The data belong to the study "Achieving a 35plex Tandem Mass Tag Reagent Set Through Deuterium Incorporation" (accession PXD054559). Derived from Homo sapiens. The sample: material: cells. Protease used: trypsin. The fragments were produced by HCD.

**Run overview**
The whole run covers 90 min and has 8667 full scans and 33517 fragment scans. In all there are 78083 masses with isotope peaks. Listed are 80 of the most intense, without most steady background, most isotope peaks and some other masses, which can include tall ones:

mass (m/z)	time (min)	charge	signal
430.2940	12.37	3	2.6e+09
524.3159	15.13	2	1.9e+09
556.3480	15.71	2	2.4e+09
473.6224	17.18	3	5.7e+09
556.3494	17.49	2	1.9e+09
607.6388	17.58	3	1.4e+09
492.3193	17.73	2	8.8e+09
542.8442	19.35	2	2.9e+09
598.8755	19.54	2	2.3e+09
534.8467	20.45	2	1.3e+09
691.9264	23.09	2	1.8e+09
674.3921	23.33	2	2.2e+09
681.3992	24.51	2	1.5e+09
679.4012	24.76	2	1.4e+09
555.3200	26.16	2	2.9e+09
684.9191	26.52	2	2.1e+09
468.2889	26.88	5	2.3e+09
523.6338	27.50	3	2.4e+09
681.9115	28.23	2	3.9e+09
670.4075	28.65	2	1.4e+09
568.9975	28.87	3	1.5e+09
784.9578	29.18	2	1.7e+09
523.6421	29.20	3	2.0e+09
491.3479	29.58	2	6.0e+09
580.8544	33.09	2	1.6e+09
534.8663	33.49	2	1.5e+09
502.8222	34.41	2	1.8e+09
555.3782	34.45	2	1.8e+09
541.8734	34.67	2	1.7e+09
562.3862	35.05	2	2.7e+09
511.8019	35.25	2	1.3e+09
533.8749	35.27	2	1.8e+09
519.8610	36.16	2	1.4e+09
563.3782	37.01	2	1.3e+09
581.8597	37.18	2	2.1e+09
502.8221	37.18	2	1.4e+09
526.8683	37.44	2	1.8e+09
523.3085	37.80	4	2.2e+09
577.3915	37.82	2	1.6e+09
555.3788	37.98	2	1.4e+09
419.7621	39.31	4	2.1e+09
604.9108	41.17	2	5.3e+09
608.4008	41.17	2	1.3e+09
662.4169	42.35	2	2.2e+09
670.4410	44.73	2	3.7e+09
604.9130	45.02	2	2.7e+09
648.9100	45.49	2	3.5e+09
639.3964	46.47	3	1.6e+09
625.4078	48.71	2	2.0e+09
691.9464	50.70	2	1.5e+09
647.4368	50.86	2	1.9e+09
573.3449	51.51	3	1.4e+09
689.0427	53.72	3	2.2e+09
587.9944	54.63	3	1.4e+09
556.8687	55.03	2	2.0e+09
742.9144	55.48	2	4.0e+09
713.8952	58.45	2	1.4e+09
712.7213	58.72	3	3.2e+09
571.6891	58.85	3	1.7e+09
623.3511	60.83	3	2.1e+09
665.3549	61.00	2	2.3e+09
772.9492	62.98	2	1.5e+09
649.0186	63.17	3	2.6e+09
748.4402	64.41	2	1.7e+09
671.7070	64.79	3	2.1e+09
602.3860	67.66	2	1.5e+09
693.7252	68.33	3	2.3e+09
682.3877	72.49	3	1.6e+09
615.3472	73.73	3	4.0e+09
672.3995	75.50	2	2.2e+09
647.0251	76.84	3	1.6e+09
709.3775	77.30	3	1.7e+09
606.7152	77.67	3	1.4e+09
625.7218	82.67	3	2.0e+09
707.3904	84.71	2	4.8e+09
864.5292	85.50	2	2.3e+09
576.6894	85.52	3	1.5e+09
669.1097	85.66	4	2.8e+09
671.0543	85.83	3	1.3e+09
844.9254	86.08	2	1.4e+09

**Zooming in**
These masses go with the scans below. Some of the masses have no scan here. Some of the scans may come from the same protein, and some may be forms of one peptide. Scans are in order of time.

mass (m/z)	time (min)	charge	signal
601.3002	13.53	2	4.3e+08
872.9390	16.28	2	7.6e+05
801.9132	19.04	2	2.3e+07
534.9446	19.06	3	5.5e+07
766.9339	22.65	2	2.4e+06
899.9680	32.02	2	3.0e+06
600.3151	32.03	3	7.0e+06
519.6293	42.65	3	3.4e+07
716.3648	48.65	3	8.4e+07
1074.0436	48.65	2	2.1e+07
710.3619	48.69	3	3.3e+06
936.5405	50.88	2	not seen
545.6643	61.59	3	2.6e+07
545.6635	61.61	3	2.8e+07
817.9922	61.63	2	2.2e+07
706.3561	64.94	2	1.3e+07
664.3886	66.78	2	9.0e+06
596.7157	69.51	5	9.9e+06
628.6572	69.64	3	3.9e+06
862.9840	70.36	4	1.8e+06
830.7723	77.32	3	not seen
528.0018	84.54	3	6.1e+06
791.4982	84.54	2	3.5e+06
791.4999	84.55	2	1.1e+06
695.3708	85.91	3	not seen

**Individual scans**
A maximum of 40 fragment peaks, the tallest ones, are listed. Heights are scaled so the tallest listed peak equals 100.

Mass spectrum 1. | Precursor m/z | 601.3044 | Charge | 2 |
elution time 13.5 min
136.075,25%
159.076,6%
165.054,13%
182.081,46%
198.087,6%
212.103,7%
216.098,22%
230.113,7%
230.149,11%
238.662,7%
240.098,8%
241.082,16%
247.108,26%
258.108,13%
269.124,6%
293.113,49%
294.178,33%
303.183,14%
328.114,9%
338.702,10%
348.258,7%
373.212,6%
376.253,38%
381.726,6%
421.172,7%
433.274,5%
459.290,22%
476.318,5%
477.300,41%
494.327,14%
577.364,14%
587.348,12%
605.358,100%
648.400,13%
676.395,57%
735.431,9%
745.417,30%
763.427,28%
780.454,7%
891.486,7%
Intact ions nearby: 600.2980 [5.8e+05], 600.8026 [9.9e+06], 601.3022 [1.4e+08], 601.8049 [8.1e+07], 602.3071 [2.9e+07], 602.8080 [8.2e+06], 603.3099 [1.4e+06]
Best match: [TMTpro]-ATQASQEY
Probability correct: 0.99
Runners-up: none found
Source protein: Histone H2AX (H2AX, P16104)
Assigned peaks:
182.081: y1
376.253: b1
477.300: b2
605.358: b3
676.395: b4
763.427: b5
891.486: b6
293.113: y2-H2O
421.172: y3-H2O
459.290: b2-H2O
587.348: b3-H2O
745.417: b5-H2O
348.258: a1
577.364: a3
648.400: a4
735.431: a5
159.076: int(AS)
198.087: int(SQ-H2O)
212.103: int(TQ-H2O)
216.098: int(SQ)
230.113: int(TQ)
240.098: int(QE-H2O)
258.108: int(QE)
136.075: imm. Y

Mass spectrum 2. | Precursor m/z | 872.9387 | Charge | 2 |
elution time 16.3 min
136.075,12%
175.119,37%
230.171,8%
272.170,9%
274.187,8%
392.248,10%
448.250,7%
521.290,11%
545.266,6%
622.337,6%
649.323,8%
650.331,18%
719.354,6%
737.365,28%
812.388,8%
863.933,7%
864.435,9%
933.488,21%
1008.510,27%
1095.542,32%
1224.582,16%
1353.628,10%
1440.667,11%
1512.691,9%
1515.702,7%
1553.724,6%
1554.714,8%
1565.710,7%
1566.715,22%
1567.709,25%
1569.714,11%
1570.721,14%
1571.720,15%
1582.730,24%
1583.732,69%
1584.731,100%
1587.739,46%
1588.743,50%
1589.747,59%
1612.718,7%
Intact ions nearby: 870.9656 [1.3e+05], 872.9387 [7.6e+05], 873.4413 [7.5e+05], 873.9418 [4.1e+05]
Best match: [TMTpro]-SEESPVYSNSSVR
Probability correct: 0.99
Runners-up: none found
Source protein: Centromere protein C (CENPC, Q03188)
Assigned peaks:
175.119: y1
274.187: y2
448.250: y4
649.323: y6
812.388: y7
1008.510: y9
1095.542: y10
1224.582: y11
1353.628: y12
392.248: b1
521.290: b2
650.331: b3
737.365: b4
933.488: b6
545.266: y5-NH3
719.354: b4-H2O
1553.724: b12-NH3
622.337: a3
863.933: p-H2O(2+)
136.075: imm. Y
864.435: p-H2O(2+) 13C

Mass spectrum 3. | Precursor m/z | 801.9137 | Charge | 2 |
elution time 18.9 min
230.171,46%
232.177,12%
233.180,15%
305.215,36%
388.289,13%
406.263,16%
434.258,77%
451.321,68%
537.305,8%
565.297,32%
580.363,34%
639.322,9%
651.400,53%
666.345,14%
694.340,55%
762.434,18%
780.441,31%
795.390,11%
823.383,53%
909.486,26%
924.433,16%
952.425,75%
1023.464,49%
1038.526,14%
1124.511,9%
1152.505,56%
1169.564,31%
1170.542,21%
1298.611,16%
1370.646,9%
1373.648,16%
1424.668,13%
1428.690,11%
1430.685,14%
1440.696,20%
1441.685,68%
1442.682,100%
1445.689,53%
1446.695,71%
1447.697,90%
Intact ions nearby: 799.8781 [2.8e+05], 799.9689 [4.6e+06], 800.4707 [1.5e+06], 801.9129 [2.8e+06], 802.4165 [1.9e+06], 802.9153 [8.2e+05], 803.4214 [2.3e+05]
Best match: [TMTpro]-EMEEEAEK[TMTpro]
Probability correct: 0.99
Runners-up: none found
Source protein: Polyadenylate-binding protein 2 (PABPN1, Q86U42) (or a close relative)
Assigned peaks:
451.321: y1
580.363: y2
651.400: y3
780.441: y4
909.486: y5
1038.526: y6
1169.564: y7
434.258: b1
565.297: b2
694.340: b3
823.383: b4
952.425: b5
1023.464: b6
1152.505: b7
762.434: y4-H2O
406.263: a1
537.305: a2
666.345: a3
795.390: a4
924.433: a5
1124.511: a7
305.215: whole tag

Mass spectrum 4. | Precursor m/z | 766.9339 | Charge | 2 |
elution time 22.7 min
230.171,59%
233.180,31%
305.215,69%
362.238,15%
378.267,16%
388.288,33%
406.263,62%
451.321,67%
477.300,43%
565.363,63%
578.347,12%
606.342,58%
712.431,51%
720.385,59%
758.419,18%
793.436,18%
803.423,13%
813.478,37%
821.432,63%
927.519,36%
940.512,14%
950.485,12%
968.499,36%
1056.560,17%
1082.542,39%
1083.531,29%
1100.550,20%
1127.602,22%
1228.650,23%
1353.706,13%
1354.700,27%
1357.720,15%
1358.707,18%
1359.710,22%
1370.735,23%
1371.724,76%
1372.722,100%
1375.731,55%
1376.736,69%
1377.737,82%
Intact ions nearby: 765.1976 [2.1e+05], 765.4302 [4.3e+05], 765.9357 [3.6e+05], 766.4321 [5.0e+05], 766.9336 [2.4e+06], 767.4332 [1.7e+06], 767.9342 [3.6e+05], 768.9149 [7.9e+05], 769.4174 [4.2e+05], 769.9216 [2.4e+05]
Best match: [TMTpro]-TAENTFNK[TMTpro]
Probability correct: 0.99
Runners-up: none found
Source protein: Non-structural maintenance of chromosomes element 4 homolog A (NSMCE4A, Q9NXX6)
Assigned peaks:
451.321: y1
565.363: y2
712.431: y3
813.478: y4
927.519: y5
1056.560: y6
1127.602: y7
406.263: b1
477.300: b2
606.342: b3
720.385: b4
821.432: b5
968.499: b6
1082.542: b7
803.423: b5-H2O
950.485: b6-H2O
378.267: a1
578.347: a3
793.436: a5
940.512: a6
758.419: p-NH3(2+)
305.215: whole tag

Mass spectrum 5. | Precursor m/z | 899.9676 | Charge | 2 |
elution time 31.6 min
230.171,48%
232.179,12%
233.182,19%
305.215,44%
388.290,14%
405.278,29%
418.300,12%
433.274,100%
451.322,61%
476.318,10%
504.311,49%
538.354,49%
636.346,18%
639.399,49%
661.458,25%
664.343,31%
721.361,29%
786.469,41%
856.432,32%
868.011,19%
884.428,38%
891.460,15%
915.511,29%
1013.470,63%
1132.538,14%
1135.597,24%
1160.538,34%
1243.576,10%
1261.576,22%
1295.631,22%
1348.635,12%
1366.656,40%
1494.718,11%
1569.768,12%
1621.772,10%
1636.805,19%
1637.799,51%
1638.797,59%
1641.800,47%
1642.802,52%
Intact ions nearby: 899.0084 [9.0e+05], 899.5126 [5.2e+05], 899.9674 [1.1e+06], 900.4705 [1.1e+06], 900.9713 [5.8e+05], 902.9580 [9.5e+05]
Best match: [TMTpro]-QAC[Carbamidomethyl]GYEFTSK[TMTpro]
Probability correct: 0.99
Runners-up: none found
Source protein: Cullin-2 (CUL2, Q13617)
Assigned peaks:
451.322: y1
538.354: y2
639.399: y3
786.469: y4
915.511: y5
1135.597: y7
1295.631: y8
1366.656: y9
433.274: b1
504.311: b2
664.343: b3
721.361: b4
884.428: b5
1013.470: b6
1160.538: b7
1261.576: b8
1243.576: b8-H2O
405.278: a1
476.318: a2
636.346: a3
856.432: a5
1132.538: a7
891.460: p-NH3(2+)
305.215: whole tag

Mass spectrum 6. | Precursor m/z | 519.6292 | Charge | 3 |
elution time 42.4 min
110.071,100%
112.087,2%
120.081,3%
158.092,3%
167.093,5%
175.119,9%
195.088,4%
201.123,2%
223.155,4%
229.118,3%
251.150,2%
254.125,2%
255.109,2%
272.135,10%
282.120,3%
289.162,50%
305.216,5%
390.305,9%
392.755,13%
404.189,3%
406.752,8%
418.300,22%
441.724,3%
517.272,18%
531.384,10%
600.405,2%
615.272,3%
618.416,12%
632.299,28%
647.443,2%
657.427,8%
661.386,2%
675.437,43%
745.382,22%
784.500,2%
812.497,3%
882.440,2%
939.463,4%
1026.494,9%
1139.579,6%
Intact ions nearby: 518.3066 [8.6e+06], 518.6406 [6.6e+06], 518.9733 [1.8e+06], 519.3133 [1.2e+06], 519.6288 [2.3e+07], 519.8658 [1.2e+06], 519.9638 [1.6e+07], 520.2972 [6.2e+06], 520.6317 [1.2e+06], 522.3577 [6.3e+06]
Best match: [TMTpro]-IISGHIDLDNR
Probability correct: 0.99
Runners-up: none found
Source protein: E3 UFM1-protein ligase 1 (UFL1, O94874)
Assigned peaks:
175.119: y1
289.162: y2
404.189: y3
517.272: y4
632.299: y5
745.382: y6
882.440: y7
441.724: y7(2+)
939.463: y8
1026.494: y9
1139.579: y10
418.300: b1
531.384: b2
618.416: b3
675.437: b4
812.497: b5
406.752: b5(2+)
158.092: y1-NH3
272.135: y2-NH3
615.272: y5-NH3
600.405: b3-H2O
657.427: b4-H2O
390.305: a1
647.443: a4
784.500: a5
167.093: int(GH-CO)
195.088: int(GH)
201.123: int(IS)
223.155: int(HI-CO)
229.118: int(ID)
251.150: int(HI)
282.120: int(SGH)
110.071: imm. H
112.087: imm. R-NH3
305.216: whole tag

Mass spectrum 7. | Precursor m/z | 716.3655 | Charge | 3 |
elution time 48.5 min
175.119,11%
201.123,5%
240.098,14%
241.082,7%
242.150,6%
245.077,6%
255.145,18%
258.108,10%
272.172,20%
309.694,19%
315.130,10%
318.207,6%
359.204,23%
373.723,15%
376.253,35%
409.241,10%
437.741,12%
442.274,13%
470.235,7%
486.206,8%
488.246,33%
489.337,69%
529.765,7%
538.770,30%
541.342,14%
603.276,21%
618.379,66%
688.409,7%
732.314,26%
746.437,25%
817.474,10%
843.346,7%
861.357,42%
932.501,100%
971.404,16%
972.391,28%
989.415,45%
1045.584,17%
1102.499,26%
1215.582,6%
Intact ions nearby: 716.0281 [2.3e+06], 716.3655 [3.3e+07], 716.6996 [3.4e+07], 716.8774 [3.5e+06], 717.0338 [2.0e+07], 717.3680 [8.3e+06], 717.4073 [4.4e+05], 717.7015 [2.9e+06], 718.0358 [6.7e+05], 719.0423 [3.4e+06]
Best match: [TMTpro]-AIEQADLLQEEDESPR
Probability correct: 0.99
Runners-up: none found
Source protein: AP-1 complex subunit sigma-1A (AP1S1, P61966)
Assigned peaks:
175.119: y1
272.172: y2
359.204: y3
488.246: y4
603.276: y5
732.314: y6
861.357: y7
989.415: y8
1102.499: y9
1215.582: y10
376.253: b1
489.337: b2
618.379: b3
746.437: b4
817.474: b5
932.501: b6
1045.584: b7
255.145: y2-NH3
470.235: y4-H2O
843.346: y7-H2O
971.404: y8-H2O
972.391: y8-NH3
486.206: y8-H2O(2+)
240.098: int(EQ-H2O)
242.150: int(LQ)
245.077: int(ED)
258.108: int(EQ)
315.130: int(QAD)

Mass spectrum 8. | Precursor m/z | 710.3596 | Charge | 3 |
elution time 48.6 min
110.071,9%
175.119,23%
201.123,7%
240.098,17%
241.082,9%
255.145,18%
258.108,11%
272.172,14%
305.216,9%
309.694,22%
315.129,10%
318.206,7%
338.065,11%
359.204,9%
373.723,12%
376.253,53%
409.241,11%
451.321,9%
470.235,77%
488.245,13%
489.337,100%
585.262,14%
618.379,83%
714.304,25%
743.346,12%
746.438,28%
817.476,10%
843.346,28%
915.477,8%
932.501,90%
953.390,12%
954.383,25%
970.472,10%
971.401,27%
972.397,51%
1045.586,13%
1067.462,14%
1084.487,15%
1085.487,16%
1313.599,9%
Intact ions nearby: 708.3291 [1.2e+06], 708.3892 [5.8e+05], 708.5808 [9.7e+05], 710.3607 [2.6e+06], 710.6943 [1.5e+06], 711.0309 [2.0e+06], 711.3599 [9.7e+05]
Against scan 7, the neutral mass is about 18.02 Da lighter. Recurring here: that scan's b4, b5, b6, b7, y1, y2, y3 and y4. Shifted by that mass: scan 7's y5 to 585.262, y6 to 714.304, y7 to 843.346, y8 to 971.401, y9 to 1084.487.
Best match: [TMTpro]-AIEQADLLQEED[Dehydrated]ESPR
Probability correct: 0.60
Runners-up: [TMTpro]-AIEQADLLQEEDE[Dehydrated]SPR (0.25)
The site of the modification is ambiguous.
Source protein: AP-1 complex subunit sigma-1A (AP1S1, P61966)
Assigned peaks (top candidate):
175.119: y1
272.172: y2
359.204: y3
488.245: y4
585.262: y5
714.304: y6
843.346: y7
971.401: y8
1084.487: y9
376.253: b1
489.337: b2
618.379: b3
746.438: b4
817.476: b5
932.501: b6
1045.586: b7
255.145: y2-NH3
470.235: y4-H2O
953.390: y8-H2O
954.383: y8-NH3
1067.462: y9-NH3
915.477: b6-NH3
240.098: int(EQ-H2O)
258.108: int(EQ)
315.129: int(QAD)
305.216: whole tag
1085.487: y9 13C

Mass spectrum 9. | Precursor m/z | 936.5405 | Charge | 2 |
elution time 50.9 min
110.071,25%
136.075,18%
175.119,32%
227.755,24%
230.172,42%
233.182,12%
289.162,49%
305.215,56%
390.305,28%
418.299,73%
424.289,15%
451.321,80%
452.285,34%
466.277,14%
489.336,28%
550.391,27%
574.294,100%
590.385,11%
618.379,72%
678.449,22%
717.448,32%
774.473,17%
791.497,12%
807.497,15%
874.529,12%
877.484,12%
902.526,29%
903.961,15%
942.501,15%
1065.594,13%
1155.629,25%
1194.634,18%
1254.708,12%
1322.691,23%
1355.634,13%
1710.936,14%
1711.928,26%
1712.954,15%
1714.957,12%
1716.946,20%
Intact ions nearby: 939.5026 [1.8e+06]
Best match: [TMTpro]-LAEVGQYEQVK[TMTpro]
Probability correct: 0.99
Runners-up: none found
Source protein: CCR4-NOT transcription complex subunit 1 (CNOT1, A5YKK6)
Assigned peaks:
451.321: y1
550.391: y2
678.449: y3
807.497: y4
1155.629: y7
1254.708: y8
418.299: b1
489.336: b2
618.379: b3
717.448: b4
774.473: b5
902.526: b6
1065.594: b7
1194.634: b8
1322.691: b9
390.305: a1
590.385: a3
874.529: a6
136.075: imm. Y
305.215: whole tag

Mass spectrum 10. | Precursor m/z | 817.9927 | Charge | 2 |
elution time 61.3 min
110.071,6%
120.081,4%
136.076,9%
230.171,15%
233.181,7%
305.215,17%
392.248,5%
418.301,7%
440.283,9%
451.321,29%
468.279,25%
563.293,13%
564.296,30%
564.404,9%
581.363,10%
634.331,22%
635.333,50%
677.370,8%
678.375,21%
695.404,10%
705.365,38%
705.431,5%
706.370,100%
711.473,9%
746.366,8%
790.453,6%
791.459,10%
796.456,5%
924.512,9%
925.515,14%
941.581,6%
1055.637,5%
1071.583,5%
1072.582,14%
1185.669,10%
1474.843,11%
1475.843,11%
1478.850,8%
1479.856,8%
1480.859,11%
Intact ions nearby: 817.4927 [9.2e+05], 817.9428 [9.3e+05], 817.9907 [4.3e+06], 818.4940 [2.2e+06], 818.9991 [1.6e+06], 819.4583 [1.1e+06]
Best match: [TMTpro]-YLNTQFIK[TMTpro]
Probability correct: 0.99
Runners-up: none found
Source protein: Cullin-2 (CUL2, Q13617)
Assigned peaks:
451.321: y1
564.404: y2
711.473: y3
468.279: b1
581.363: b2
695.404: b3
796.456: b4
924.512: b5
1071.583: b6
678.375: b3-NH3
440.283: a1
120.081: imm. F
136.076: imm. Y
305.215: whole tag

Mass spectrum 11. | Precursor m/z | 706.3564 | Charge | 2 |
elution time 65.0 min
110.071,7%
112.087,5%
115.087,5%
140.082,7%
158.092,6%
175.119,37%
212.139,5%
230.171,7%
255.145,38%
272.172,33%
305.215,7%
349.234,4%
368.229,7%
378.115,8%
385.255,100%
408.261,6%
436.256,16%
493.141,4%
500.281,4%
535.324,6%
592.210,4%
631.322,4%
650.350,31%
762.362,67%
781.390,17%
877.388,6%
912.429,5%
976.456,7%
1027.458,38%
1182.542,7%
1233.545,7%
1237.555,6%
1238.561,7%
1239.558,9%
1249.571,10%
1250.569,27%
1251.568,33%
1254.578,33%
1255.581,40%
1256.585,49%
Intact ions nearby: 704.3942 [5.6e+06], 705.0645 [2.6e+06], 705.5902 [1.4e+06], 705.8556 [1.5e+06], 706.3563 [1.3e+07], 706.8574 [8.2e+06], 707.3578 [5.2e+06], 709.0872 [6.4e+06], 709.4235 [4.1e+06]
Best match: [TMTpro]-MVDMMDLPR
Probability correct: 0.99
Runners-up: none found
Source protein: Replication protein A 14 kDa subunit (RPA3, P35244)
Assigned peaks:
175.119: y1
272.172: y2
385.255: y3
500.281: y4
631.322: y5
762.362: y6
877.388: y7
976.456: y8
436.256: b1
535.324: b2
650.350: b3
781.390: b4
912.429: b5
1027.458: b6
158.092: y1-NH3
255.145: y2-NH3
368.229: y3-NH3
408.261: a1
378.115: int(DMM)
493.141: int(DMMD)
112.087: imm. R-NH3
305.215: whole tag

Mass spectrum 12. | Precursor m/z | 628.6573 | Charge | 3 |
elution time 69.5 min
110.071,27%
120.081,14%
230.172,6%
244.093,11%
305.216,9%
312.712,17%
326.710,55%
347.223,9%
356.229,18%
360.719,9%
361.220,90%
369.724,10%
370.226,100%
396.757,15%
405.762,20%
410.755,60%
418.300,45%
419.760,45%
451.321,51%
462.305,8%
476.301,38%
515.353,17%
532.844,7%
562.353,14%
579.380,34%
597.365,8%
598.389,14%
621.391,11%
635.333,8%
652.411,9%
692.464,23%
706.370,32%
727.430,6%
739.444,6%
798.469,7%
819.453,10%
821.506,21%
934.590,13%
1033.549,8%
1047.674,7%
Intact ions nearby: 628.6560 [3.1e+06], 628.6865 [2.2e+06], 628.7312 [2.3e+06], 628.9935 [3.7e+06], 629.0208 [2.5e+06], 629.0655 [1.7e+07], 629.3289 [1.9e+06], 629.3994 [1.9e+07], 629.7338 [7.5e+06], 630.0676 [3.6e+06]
Best match: [Acetyl]-ADQLTEEQVTEFK[TMTpro]
Probability correct: 0.50
Runners-up: none found
Source protein: Calmodulin-like protein 3 (CALML3, P27482), if the peptide is right
Assigned peaks:
451.321: y1
598.389: y2
727.430: y3
819.453: y11-H2O(2+)
120.081: imm. F
305.216: whole tag

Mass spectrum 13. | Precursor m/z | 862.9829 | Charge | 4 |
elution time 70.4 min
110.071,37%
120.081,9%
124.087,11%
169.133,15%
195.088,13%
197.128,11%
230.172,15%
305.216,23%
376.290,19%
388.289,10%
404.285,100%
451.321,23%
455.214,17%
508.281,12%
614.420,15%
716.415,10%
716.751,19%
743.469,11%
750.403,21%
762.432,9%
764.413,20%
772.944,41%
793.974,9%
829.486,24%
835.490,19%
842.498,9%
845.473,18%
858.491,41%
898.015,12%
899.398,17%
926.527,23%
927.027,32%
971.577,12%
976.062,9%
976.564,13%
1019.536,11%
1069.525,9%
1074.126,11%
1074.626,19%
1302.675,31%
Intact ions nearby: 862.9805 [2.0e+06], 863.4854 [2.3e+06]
Best match: [TMTpro]-VPLEDLSEDPVVGHLGTSTEEGK[TMTpro]K[TMTpro]
Probability correct: 0.99
Runners-up: none found
Source protein: tRNA (guanine-N(7)-)-methyltransferase (METTL1, Q9UBP6)
Assigned peaks:
451.321: y1
772.944: y9(2+)
829.486: y10(2+)
898.015: y11(2+)
926.527: y12(2+)
976.062: y13(2+)
1074.126: y15(2+)
716.415: y15(3+)
404.285: b1
614.420: b3
743.469: b4
858.491: b5
971.577: b6
1302.675: b9
376.290: a1
169.133: int(PV-CO)
195.088: int(GH)
197.128: int(PV)
455.214: int(PLED)
110.071: imm. H
305.216: whole tag
716.751: y15(3+) 13C
927.027: y12(2+) 13C
976.564: y13(2+) 13C
1074.626: y15(2+) 13C

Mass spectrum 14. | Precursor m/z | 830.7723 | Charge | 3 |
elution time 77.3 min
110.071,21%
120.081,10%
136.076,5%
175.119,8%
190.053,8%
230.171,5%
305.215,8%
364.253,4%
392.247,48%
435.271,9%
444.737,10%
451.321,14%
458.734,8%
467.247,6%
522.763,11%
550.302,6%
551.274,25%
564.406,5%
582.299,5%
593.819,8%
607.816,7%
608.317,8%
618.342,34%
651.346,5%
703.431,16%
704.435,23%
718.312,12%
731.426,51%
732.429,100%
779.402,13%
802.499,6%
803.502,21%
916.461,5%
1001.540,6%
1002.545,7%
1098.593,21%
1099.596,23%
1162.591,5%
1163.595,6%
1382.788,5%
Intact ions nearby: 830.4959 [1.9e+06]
Best match: [TMTpro]-SVAHVTEADLFHTIETLM[Oxidation]R
Probability correct: 0.90
Runners-up: none found
Source protein: CCR4-NOT transcription complex subunit 1 (CNOT1, A5YKK6)
Assigned peaks:
175.119: y1
1163.595: y9
582.299: y9(2+)
392.247: b1
1099.596: b8
550.302: b8(2+)
607.816: b9(2+)
364.253: a1
110.071: imm. H
120.081: imm. F
305.215: whole tag
608.317: b9(2+) 13C

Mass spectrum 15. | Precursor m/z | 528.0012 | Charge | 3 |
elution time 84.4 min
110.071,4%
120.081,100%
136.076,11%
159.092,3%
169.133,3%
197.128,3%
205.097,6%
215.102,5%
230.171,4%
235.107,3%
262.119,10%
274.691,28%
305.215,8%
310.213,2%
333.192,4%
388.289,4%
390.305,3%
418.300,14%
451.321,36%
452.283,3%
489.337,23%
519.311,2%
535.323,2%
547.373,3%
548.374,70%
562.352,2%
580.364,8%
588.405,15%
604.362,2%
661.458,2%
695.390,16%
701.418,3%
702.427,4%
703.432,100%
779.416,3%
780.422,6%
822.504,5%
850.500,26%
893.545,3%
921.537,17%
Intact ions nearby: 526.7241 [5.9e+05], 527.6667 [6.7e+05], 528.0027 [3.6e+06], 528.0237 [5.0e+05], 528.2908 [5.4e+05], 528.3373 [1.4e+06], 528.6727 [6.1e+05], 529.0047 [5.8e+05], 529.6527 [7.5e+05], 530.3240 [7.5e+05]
Best match: [TMTpro]-LAVDFALPK[TMTpro]
Probability correct: 0.99
Runners-up: none found
Source protein: Mesoderm induction early response protein 2 (MIER2, Q8N344)
Assigned peaks:
451.321: y1
548.374: y2
274.691: y2(2+)
661.458: y3
418.300: b1
489.337: b2
588.405: b3
703.432: b4
850.500: b5
921.537: b6
390.305: a1
822.504: a5
893.545: a6
215.102: int(VD)
120.081: imm. F
305.215: whole tag

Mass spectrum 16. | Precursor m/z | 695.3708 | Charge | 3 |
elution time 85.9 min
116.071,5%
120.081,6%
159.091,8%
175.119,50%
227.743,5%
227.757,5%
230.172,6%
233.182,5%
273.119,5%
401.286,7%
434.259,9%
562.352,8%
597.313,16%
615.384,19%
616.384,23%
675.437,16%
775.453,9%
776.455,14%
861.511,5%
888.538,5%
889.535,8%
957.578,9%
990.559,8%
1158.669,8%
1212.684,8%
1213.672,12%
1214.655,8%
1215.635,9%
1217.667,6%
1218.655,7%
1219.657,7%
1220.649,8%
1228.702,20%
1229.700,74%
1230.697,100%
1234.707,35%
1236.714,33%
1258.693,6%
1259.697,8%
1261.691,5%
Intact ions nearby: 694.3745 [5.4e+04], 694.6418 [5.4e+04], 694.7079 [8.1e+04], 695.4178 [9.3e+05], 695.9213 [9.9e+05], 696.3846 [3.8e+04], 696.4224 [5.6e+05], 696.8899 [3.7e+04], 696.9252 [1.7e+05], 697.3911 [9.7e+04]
Best match: unidentified

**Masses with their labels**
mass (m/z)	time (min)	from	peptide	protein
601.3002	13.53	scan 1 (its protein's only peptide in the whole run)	[TMTpro]-ATQASQEY	H2AX (rests on one peptide)
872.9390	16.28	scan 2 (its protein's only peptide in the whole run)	[TMTpro]-SEESPVYSNSSVR	CENPC (rests on one peptide)
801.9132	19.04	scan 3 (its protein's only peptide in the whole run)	[TMTpro]-EMEEEAEK[TMTpro]	PABPN1 (or a close relative) (rests on one peptide)
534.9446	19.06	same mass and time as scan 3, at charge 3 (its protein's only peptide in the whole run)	[TMTpro]-EMEEEAEK[TMTpro]	PABPN1 (or a close relative) (rests on one peptide)
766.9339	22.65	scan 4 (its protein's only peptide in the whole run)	[TMTpro]-TAENTFNK[TMTpro]	NSMCE4A (rests on one peptide)
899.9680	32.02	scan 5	[TMTpro]-QAC[Carbamidomethyl]GYEFTSK[TMTpro]	CUL2
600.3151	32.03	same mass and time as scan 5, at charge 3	[TMTpro]-QAC[Carbamidomethyl]GYEFTSK[TMTpro]	CUL2
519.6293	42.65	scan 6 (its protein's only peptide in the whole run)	[TMTpro]-IISGHIDLDNR	UFL1 (rests on one peptide)
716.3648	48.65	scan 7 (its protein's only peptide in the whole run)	[TMTpro]-AIEQADLLQEEDESPR	AP1S1 (rests on one peptide)
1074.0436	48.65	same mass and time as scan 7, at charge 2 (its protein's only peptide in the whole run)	[TMTpro]-AIEQADLLQEEDESPR	AP1S1 (rests on one peptide)
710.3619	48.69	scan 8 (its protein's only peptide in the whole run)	[TMTpro]-AIEQADLLQEED[Dehydrated]ESPR (site uncertain)	AP1S1 (rests on one peptide)
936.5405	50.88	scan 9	[TMTpro]-LAEVGQYEQVK[TMTpro]	CNOT1
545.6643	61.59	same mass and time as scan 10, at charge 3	[TMTpro]-YLNTQFIK[TMTpro]	CUL2
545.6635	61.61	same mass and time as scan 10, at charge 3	[TMTpro]-YLNTQFIK[TMTpro]	CUL2
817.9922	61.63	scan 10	[TMTpro]-YLNTQFIK[TMTpro]	CUL2
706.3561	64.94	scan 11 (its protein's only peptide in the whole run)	[TMTpro]-MVDMMDLPR	RPA3 (rests on one peptide)
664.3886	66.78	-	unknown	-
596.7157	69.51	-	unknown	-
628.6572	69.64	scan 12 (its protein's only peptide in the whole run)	[Acetyl]-ADQLTEEQVTEFK[TMTpro] (uncertain)	CALML3, if the peptide is right (rests on one peptide)
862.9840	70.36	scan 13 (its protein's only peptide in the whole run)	[TMTpro]-VPLEDLSEDPVVGHLGTSTEEGK[TMTpro]K[TMTpro]	METTL1 (rests on one peptide)
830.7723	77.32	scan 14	[TMTpro]-SVAHVTEADLFHTIETLM[Oxidation]R	CNOT1
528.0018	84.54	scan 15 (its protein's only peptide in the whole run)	[TMTpro]-LAVDFALPK[TMTpro]	MIER2 (rests on one peptide)
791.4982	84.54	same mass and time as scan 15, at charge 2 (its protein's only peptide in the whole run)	[TMTpro]-LAVDFALPK[TMTpro]	MIER2 (rests on one peptide)
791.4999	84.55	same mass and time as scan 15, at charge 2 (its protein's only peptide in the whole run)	[TMTpro]-LAVDFALPK[TMTpro]	MIER2 (rests on one peptide)
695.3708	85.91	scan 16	unknown	-

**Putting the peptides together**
- Scans 5 and 10: 2 peptides of Cullin-2 (CUL2, Q13617). These scans cover residues 107-114 and 463-472 of its 745 residues.
- Scans 9 and 14: 2 peptides of CCR4-NOT transcription complex subunit 1 (CNOT1, A5YKK6). These scans cover residues 460-470 and 1775-1793 of its 2376 residues.